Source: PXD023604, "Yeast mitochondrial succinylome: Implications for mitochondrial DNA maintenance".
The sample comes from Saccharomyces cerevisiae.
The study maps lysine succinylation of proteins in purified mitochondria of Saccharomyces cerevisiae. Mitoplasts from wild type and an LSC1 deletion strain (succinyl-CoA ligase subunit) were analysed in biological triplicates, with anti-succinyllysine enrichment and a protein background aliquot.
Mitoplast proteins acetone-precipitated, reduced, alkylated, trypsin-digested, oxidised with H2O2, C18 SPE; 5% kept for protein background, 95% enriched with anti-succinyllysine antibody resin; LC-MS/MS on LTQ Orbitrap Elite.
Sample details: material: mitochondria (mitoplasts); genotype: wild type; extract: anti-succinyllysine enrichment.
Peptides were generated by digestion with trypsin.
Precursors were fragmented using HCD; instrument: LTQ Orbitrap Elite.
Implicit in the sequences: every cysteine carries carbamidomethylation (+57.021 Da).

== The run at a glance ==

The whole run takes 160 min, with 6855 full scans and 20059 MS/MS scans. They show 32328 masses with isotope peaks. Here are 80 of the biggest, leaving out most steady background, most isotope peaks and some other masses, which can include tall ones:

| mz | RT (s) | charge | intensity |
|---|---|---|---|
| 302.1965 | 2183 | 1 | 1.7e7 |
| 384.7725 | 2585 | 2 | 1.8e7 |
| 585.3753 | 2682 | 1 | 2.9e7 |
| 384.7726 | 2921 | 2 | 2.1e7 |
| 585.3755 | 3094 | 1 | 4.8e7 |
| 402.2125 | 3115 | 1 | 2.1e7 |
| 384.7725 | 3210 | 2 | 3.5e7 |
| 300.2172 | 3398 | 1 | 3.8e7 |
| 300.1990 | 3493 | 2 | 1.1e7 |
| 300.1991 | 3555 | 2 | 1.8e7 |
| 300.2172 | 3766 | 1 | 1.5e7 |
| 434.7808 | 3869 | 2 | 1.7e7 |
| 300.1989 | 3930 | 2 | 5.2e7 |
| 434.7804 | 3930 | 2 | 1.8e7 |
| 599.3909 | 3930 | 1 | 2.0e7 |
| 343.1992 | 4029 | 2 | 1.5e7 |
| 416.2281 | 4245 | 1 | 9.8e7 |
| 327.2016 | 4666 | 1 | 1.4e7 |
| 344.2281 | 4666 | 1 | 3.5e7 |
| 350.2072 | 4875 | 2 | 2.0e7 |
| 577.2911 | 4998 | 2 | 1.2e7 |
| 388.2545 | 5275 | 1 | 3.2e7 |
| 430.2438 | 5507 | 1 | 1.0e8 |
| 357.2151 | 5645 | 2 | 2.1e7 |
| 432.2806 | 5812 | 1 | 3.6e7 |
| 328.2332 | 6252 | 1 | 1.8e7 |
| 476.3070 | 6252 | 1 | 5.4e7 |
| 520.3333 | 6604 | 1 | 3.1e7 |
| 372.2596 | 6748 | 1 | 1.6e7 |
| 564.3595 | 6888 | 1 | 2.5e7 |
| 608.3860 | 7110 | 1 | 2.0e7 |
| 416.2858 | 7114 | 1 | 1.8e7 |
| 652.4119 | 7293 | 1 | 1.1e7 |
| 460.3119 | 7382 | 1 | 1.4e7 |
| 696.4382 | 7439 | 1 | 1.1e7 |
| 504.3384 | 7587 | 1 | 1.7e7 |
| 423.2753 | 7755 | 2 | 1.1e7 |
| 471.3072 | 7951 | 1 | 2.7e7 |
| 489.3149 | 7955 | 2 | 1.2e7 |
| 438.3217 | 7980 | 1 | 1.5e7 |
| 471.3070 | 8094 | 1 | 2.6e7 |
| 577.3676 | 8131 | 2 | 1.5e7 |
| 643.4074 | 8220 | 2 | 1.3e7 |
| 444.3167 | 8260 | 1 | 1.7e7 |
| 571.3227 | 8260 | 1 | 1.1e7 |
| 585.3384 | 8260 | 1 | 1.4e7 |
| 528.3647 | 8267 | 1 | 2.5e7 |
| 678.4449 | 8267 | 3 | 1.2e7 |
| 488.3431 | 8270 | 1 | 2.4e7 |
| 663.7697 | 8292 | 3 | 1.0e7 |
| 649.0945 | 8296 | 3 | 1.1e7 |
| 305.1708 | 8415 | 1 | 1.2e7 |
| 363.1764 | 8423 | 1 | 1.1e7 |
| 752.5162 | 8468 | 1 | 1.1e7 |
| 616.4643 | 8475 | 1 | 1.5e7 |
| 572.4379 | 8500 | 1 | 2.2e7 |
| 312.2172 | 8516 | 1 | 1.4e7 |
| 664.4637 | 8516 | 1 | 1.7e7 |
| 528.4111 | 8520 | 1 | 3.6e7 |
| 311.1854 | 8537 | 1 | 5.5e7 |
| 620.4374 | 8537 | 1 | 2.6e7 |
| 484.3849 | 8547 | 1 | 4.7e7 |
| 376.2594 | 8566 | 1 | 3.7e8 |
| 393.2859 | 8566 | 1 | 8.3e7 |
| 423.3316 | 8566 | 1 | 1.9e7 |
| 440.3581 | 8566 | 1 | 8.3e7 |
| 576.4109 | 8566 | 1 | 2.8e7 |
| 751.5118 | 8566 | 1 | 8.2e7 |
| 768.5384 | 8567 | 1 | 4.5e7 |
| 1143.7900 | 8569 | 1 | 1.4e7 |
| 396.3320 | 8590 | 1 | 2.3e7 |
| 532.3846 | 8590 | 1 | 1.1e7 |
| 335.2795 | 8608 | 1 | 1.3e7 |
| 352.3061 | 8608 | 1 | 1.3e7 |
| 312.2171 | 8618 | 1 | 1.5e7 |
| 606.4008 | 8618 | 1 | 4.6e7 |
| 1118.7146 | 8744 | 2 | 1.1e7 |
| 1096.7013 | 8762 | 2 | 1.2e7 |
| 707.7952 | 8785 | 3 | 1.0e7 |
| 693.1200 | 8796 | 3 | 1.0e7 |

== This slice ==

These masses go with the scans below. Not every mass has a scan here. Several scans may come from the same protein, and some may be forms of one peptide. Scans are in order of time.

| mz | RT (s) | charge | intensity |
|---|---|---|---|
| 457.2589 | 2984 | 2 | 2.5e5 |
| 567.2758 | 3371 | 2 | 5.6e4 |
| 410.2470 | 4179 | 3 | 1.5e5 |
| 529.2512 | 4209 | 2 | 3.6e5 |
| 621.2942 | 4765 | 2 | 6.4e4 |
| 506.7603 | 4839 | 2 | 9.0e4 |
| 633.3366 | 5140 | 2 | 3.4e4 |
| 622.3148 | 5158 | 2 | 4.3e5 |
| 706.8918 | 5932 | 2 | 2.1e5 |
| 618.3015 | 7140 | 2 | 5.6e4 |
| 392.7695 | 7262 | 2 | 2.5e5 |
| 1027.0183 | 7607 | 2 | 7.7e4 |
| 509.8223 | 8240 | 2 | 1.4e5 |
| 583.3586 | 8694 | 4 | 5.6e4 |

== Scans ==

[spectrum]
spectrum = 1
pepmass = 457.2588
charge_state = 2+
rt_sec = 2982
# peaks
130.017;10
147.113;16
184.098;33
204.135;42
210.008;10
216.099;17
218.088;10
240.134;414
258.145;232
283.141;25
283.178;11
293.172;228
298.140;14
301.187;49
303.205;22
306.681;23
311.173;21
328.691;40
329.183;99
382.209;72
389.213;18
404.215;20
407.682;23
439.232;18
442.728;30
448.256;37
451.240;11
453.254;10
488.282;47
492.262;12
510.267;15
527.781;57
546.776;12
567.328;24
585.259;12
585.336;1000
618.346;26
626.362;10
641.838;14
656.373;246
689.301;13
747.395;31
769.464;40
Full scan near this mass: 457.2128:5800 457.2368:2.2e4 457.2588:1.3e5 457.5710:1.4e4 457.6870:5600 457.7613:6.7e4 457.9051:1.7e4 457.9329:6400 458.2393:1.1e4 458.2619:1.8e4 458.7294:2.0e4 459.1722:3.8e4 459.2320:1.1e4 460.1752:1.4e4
Peak annotations:
y1 +K: 147.11
y2 +G: 204.14
y3 +V: 303.21
y6 +GGA: 488.28
y7 +P: 585.34
y7++: 293.17
y8 +A: 656.37
y8++: 328.69
y9 +L: 769.46
b3 +GSL: 258.15
b4 +A: 329.18
b3-H2O: 240.13
b4-H2O: 311.17
a4: 301.19
prec-H2O++: 448.26
internal APGG: 283.14
internal PGGAV: 382.21
internal PGGAVG: 439.23
Interpretation: GSLAPGGAVGK
Estimated probability: 99%
From: Dihydroxy-acid dehydratase, mitochondrial (ILV3, P39522)

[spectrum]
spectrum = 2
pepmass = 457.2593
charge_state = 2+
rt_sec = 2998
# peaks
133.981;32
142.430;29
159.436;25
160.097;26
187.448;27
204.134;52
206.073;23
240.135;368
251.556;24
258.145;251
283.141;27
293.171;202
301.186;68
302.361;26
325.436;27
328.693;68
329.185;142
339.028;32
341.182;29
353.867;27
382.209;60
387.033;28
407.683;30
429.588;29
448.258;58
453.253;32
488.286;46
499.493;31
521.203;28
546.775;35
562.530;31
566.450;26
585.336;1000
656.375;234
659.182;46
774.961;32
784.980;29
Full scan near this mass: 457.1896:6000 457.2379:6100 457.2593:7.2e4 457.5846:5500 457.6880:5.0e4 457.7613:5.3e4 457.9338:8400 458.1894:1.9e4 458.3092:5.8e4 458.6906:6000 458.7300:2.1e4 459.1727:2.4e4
Same precursor as scan 1 and at about the same time. Recurring here: scan 1's b3, b4, y2, y6, y7, y7++, y8 and y8++.
Peak annotations:
y2 +GK: 204.13
y6: 488.29
y7 +P: 585.34
y7++: 293.17
y8 +A: 656.38
y8++: 328.69
b3 +GSL: 258.15
b4 +A: 329.19
b3-H2O: 240.14
a4: 301.19
prec-H2O++: 448.26
internal APGG: 283.14
internal PGGAV: 382.21
Interpretation: GSLAPGGAVGK
Estimated probability: 80%
Other possibilities: something unlisted (20%)
From: Dihydroxy-acid dehydratase, mitochondrial (ILV3, P39522), if the peptide is right

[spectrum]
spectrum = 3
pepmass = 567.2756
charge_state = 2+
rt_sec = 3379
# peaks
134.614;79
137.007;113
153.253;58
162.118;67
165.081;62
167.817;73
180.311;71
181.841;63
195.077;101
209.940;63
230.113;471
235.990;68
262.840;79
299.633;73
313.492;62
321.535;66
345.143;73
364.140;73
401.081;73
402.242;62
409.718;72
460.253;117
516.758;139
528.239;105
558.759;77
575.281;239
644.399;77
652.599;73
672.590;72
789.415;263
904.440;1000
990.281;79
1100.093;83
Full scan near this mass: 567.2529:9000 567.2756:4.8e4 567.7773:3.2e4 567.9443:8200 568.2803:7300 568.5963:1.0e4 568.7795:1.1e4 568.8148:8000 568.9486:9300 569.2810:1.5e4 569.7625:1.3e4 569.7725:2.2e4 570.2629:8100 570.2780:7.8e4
Peak annotations:
y4: 460.25
y5 +D: 575.28
y7 +TL: 789.42
y8 +D: 904.44
y9++ +Q: 516.76
b2 +TQ: 230.11
b3 +D: 345.14
prec-NH3++: 558.76
Interpretation: TQDTLDEGVR
Estimated probability: 99%
From: Succinate dehydrogenase [ubiquinone] flavoprotein subunit 2, mitochondrial (YJL045W, P47052)

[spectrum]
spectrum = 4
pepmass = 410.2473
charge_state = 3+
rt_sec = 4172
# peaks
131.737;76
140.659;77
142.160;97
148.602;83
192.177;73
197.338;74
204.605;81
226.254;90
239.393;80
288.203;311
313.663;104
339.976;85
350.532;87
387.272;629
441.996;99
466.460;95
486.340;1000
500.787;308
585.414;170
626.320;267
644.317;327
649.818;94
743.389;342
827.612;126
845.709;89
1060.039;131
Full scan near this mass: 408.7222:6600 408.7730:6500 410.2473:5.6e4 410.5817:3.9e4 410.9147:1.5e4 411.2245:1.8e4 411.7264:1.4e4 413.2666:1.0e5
Peak annotations:
y2 +IR: 288.20
y3 +V: 387.27
y4 +V: 486.34
y5 +V: 585.41
b5: 644.32
b6 +V: 743.39
b5-H2O: 626.32
b5-H2O++: 313.66
Interpretation: KGEK(succ)TVVVIR
Estimated probability: 55%
Other possibilities: K(succ)GEKTVVVIR (35%)
From: Dihydroxy-acid dehydratase, mitochondrial (ILV3, P39522)

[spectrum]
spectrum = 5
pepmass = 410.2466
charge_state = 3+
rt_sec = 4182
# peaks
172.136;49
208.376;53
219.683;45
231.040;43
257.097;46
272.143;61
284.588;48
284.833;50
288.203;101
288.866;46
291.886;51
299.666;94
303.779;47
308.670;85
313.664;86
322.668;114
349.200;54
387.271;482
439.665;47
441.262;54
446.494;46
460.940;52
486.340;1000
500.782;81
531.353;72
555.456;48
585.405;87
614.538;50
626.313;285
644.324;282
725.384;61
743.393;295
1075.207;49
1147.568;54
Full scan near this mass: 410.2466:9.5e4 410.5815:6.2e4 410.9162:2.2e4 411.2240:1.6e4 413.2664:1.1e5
Peak annotations:
y2 +IR: 288.20
y3 +V: 387.27
y4 +V: 486.34
y5 +V: 585.41
b4++: 272.14
b5 +T: 644.32
b5++: 322.67
b6 +V: 743.39
b5-H2O: 626.31
b5-H2O++: 313.66
b6-H2O: 725.38
Interpretation: KGEK(succ)TVVVIR
Estimated probability: 75%
Other possibilities: K(succ)GEKTVVVIR (25%)
From: Dihydroxy-acid dehydratase, mitochondrial (ILV3, P39522)

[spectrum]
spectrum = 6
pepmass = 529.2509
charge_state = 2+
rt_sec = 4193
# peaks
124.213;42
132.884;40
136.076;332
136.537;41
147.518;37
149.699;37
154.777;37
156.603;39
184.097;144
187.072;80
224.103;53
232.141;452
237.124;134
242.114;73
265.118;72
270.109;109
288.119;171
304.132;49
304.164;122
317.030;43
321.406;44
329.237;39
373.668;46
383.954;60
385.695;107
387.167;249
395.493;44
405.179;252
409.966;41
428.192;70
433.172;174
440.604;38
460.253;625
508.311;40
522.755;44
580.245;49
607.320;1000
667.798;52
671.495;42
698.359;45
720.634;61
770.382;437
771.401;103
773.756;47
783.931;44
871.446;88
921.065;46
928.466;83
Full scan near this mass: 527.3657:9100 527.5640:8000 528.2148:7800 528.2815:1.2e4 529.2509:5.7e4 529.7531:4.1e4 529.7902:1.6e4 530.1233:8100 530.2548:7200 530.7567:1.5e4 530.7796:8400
Peak annotations:
y2 +GR: 232.14
y3 +K(succ): 460.25
y4 +F: 607.32
y4++: 304.16
y5 +Y: 770.38
y5++: 385.70
y7 +GT: 928.47
b2 +EG: 187.07
b3 +T: 288.12
b3-H2O: 270.11
b4-H2O: 433.17
b5-H2O: 580.25
internal TY-CO: 237.12
internal TY: 265.12
immonium Y: 136.08
Interpretation: EGTYFK(succ)GR
Estimated probability: 99%
From: Dihydroxy-acid dehydratase, mitochondrial (ILV3, P39522)

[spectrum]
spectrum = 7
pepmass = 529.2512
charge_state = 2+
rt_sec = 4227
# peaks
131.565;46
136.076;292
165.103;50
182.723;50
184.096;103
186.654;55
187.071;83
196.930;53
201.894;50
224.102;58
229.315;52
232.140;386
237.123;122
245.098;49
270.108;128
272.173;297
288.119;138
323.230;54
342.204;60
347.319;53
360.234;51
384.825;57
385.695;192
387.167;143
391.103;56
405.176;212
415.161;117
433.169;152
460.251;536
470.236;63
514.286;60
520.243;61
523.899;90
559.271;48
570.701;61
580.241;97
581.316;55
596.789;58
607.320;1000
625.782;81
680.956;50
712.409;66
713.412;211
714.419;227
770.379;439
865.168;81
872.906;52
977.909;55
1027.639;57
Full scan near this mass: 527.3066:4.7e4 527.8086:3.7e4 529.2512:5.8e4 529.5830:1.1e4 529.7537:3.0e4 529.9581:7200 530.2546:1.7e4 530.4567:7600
Same precursor as scan 6. The peaks in common include that scan's b2, b3, y2, y3, y4, y5 and y5++.
Peak annotations:
y2 +GR: 232.14
y3 +K(succ): 460.25
y4 +F: 607.32
y5 +Y: 770.38
y5++: 385.70
b2 +EG: 187.07
b3 +T: 288.12
b3-H2O: 270.11
b4-H2O: 433.17
b5-H2O: 580.24
prec-H2O++: 520.24
immonium Y: 136.08
Interpretation: EGTYFK(succ)GR
Estimated probability: 99%
From: Dihydroxy-acid dehydratase, mitochondrial (ILV3, P39522)

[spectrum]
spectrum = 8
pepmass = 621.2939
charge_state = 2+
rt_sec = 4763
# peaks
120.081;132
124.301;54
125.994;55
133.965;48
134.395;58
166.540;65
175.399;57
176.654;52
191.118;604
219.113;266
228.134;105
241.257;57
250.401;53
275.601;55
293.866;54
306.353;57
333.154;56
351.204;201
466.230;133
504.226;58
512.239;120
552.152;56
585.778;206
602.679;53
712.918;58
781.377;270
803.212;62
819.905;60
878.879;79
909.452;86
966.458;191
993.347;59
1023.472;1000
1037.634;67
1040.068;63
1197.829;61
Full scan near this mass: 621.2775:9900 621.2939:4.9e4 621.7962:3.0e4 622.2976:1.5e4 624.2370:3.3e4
Peak annotations:
y3 +FGK: 351.20
y4 +D: 466.23
y6 +SK(succ): 781.38
y8 +GQ: 966.46
y9 +G: 1023.47
y9++: 512.24
y10++ +F: 585.78
b2 +AF: 219.11
b4 +GG: 333.15
a2: 191.12
immonium F: 120.08
Interpretation: AFGGQSK(succ)DFGK
Estimated probability: 99%
From: Succinate dehydrogenase [ubiquinone] flavoprotein subunit 2, mitochondrial (YJL045W, P47052)

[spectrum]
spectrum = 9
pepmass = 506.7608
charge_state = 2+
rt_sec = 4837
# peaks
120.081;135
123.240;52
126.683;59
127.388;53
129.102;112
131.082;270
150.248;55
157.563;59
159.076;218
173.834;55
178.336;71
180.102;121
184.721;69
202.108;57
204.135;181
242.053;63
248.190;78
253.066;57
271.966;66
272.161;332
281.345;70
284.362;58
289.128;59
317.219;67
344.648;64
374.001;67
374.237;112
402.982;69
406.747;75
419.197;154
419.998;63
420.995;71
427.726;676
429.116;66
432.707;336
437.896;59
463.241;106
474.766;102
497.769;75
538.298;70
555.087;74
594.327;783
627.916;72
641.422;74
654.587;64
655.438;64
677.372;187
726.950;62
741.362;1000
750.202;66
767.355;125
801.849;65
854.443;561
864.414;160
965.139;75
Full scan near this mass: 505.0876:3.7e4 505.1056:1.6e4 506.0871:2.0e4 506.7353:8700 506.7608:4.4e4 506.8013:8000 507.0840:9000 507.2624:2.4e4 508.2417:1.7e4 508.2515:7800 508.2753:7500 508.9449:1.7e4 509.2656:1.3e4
Peak annotations:
y2 +GK: 204.14
y3 +L: 317.22
y4 +G: 374.24
y6 +GY: 594.33
y7 +M(ox): 741.36
y8 +L: 854.44
y8++: 427.73
y9++ +A: 463.24
b2 +SA: 159.08
b3 +L: 272.16
b4 +M(ox): 419.20
y1-H2O: 129.10
a2: 131.08
Interpretation: SALM(ox)GYGLGK
Estimated probability: 99%
From: Dihydroxy-acid dehydratase, mitochondrial (ILV3, P39522)

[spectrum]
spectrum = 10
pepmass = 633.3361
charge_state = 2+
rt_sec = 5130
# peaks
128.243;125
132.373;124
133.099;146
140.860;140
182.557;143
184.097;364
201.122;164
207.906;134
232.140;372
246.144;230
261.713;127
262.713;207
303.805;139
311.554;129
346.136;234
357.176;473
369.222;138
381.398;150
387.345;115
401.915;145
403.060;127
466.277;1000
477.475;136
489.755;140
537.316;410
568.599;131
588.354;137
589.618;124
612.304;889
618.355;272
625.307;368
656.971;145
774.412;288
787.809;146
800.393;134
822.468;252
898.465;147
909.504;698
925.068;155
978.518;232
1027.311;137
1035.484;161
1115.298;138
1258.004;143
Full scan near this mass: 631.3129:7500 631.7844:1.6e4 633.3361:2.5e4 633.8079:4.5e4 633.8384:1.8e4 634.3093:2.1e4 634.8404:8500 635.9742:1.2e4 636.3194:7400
Peak annotations:
y3 +PPR: 369.22
y4 +P: 466.28
y5 +A: 537.32
y7 +WV: 822.47
y8 +S: 909.50
b2 +K(succ)Q: 357.18
b6: 800.39
a1: 201.12
Interpretation: K(succ)QSWVAPPPR
Estimated probability: 99%
From: Dihydroxy-acid dehydratase, mitochondrial (ILV3, P39522)

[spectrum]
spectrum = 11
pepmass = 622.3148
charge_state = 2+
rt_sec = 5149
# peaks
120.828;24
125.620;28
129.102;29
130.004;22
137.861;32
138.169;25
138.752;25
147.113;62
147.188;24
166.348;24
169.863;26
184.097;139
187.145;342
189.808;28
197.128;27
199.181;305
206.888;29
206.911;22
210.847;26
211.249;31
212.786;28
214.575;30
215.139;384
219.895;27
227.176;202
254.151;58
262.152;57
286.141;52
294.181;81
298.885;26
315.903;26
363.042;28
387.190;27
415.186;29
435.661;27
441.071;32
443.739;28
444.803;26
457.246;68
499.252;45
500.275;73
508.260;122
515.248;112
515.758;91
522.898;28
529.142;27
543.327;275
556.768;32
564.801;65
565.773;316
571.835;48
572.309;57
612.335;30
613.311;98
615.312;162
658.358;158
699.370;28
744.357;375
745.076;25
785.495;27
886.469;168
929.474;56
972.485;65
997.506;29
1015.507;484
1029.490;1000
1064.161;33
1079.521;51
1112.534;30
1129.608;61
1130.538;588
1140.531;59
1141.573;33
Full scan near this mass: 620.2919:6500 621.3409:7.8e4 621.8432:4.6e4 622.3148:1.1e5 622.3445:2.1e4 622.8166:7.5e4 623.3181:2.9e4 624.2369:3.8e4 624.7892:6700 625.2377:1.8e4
Peak annotations:
y1 +K: 147.11
y2 +F: 294.18
y3 +Y: 457.25
y5 +GT: 615.31
y6 +E: 744.36
y8 +GK(succ): 1029.49
y8++: 515.25
y9 +T: 1130.54
y9++: 565.77
b2 +IT: 215.14
b4 +GK(succ): 500.28
y1-H2O: 129.10
y9-H2O: 1112.53
y9-H2O++: 556.77
b2-H2O: 197.13
b3-H2O: 254.15
a2: 187.15
prec-H2O++: 613.31
internal GK(succ): 286.14
internal TGK(succ): 387.19
internal GK(succ)E: 415.19
Interpretation: ITGK(succ)EGTYFK
Estimated probability: 99%
From: Dihydroxy-acid dehydratase, mitochondrial (ILV3, P39522)

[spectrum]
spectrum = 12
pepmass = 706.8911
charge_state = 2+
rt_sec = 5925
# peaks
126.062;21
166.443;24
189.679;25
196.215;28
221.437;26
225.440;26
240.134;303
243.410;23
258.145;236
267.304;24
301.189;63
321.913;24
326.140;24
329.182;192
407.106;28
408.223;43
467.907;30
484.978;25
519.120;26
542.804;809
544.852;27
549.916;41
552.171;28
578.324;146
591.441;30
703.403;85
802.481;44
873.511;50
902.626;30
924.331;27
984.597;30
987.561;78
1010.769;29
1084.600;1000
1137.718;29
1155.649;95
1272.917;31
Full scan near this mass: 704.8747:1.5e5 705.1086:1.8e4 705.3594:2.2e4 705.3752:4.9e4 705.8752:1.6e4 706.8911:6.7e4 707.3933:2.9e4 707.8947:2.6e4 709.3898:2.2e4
Peak annotations:
y6: 703.40
y7 +V: 802.48
y8 +A: 873.51
y10 +GG: 987.56
y11 +P: 1084.60
y11++: 542.80
y12 +A: 1155.65
y12++: 578.32
b3 +GSL: 258.15
b4 +A: 329.18
b3-H2O: 240.13
b5-H2O: 408.22
a4: 301.19
Interpretation: GSLAPGGAVGKITGK(succ)
Estimated probability: 25%
Other possibilities: GSLAPGGAVGK(succ)ITGK (15%); something unlisted (60%)
From: Dihydroxy-acid dehydratase, mitochondrial (ILV3, P39522), if the peptide is right

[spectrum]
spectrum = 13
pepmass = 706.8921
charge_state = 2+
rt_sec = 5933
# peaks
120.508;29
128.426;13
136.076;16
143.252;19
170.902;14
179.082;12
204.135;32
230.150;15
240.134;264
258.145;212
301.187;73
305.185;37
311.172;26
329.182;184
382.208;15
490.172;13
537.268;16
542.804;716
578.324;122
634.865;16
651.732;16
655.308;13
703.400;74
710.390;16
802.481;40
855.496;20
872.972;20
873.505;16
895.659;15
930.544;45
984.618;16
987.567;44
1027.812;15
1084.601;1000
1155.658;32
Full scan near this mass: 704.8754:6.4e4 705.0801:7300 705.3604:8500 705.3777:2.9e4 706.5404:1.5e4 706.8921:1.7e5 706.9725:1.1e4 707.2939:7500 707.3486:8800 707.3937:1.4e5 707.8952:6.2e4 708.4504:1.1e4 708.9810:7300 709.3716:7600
Relative to scan 1, this peptide measures about 499.27 Da heavier. Recurring here: scan 1's b3, b4 and y2. Shifted by that mass, divided by the ion's charge: scan 1's y7 to 1084.60 (y11 here), y7++ to 542.80 (y11++ here), y8++ to 578.32 (y12++ here).
Peak annotations:
y2 +GK: 204.14
y3 +T: 305.19
y6 +GK(succ)I: 703.40
y8 +AV: 873.51
y11 +PGG: 1084.60
y11++: 542.80
y12++ +A: 578.32
y13++ +L: 634.87
b3 +GSL: 258.15
b4 +A: 329.18
b9: 710.39
y8-H2O: 855.50
b3-H2O: 240.13
b4-H2O: 311.17
a3: 230.15
a4: 301.19
internal PGGAV: 382.21
Interpretation: GSLAPGGAVGK(succ)ITGK
Estimated probability: 90%
From: Dihydroxy-acid dehydratase, mitochondrial (ILV3, P39522)

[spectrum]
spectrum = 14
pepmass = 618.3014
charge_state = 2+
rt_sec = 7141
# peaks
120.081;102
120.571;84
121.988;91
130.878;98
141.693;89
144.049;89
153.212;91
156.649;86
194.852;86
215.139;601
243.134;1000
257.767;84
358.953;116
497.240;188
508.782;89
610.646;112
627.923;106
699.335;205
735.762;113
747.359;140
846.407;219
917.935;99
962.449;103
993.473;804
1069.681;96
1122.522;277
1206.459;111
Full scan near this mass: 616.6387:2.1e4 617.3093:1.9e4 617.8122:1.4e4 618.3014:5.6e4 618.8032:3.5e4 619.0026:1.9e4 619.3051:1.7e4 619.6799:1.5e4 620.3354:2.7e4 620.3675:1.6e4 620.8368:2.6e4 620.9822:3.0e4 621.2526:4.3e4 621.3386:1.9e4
Peak annotations: none
Interpretation: no peptide assigned

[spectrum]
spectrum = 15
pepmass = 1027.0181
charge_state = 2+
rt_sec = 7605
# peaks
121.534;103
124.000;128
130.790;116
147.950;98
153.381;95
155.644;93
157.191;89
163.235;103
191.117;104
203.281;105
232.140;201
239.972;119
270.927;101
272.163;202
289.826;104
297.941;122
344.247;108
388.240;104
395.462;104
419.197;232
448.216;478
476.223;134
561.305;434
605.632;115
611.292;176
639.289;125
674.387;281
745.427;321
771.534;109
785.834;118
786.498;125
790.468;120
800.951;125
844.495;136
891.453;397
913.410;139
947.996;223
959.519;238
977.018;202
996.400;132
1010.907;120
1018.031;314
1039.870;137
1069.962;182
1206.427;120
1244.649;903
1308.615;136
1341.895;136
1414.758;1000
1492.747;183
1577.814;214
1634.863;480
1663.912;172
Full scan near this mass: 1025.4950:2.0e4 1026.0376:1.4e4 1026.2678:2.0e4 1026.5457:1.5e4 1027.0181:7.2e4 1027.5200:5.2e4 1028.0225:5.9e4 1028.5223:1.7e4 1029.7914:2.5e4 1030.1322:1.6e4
Compared with scan 9, this peptide measures about 1040.51 Da heavier. The peaks in common include scan 9's b3 and b4. Moved by the same mass, divided by the ion's charge: scan 9's y2 to 1244.65 (y11 here), y4 to 1414.76 (y13 here), y6 to 1634.86 (y15 here), y8++ to 948.00 (y17++ here).
Peak annotations:
y2 +GR: 232.14
y4 +TD: 448.22
y5 +L: 561.31
y6 +L: 674.39
y7 +A: 745.43
y8 +V: 844.50
y9 +D: 959.52
y11 +GK(succ): 1244.65
y13 +GL: 1414.76
y14 +Y: 1577.81
y15 +G: 1634.86
y16++ +M(ox): 891.45
y17++ +L: 948.00
b3 +SAL: 272.16
b4 +M(ox): 419.20
b5 +G: 476.22
b6 +Y: 639.29
b12: 1308.62
b14 +AL: 1492.75
a6: 611.29
prec-H2O++: 1018.03
Interpretation: SALM(ox)GYGLGK(succ)DVALLTDGR
Estimated probability: 90%
From: Dihydroxy-acid dehydratase, mitochondrial (ILV3, P39522)

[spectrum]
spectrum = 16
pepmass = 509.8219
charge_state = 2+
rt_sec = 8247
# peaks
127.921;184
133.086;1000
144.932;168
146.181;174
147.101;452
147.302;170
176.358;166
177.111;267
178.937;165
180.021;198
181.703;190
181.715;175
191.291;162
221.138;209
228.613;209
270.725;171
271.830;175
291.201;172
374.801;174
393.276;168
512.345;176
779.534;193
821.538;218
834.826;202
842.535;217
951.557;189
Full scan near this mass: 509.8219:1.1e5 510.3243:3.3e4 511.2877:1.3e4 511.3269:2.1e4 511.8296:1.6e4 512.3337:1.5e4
Peak annotations: none
Interpretation: unidentified

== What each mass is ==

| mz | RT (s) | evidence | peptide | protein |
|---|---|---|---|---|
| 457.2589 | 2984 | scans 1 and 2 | GSLAPGGAVGK | ILV3 |
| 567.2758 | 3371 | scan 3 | TQDTLDEGVR | YJL045W |
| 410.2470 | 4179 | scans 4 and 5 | KGEK(succ)TVVVIR (site uncertain) | ILV3 |
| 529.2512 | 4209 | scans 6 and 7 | EGTYFK(succ)GR | ILV3 |
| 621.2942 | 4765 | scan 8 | AFGGQSK(succ)DFGK | YJL045W |
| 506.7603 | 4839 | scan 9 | SALM(ox)GYGLGK | ILV3 |
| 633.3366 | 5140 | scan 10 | K(succ)QSWVAPPPR | ILV3 |
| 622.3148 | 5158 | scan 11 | ITGK(succ)EGTYFK | ILV3 |
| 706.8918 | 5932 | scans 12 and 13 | GSLAPGGAVGK(succ)ITGK | ILV3 |
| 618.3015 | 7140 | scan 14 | unknown | - |
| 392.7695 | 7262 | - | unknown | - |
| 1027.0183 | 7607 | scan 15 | SALM(ox)GYGLGK(succ)DVALLTDGR | ILV3 |
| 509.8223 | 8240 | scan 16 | unknown | - |
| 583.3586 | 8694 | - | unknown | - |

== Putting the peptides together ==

- Scans 1, 4, 5, 6, 7, 9, 10, 11, 13 and 15: 8 peptides of Dihydroxy-acid dehydratase, mitochondrial (ILV3, P39522). These scans cover residues 410-432, 453-462, 480-498 and 552-561 of its 585 residues. Scans 2 and 12 may belong here too.
- Scans 3 and 8: 2 peptides of Succinate dehydrogenase [ubiquinone] flavoprotein subunit 2, mitochondrial (YJL045W, P47052). These scans cover residues 157-167 and 515-524 of its 634 residues.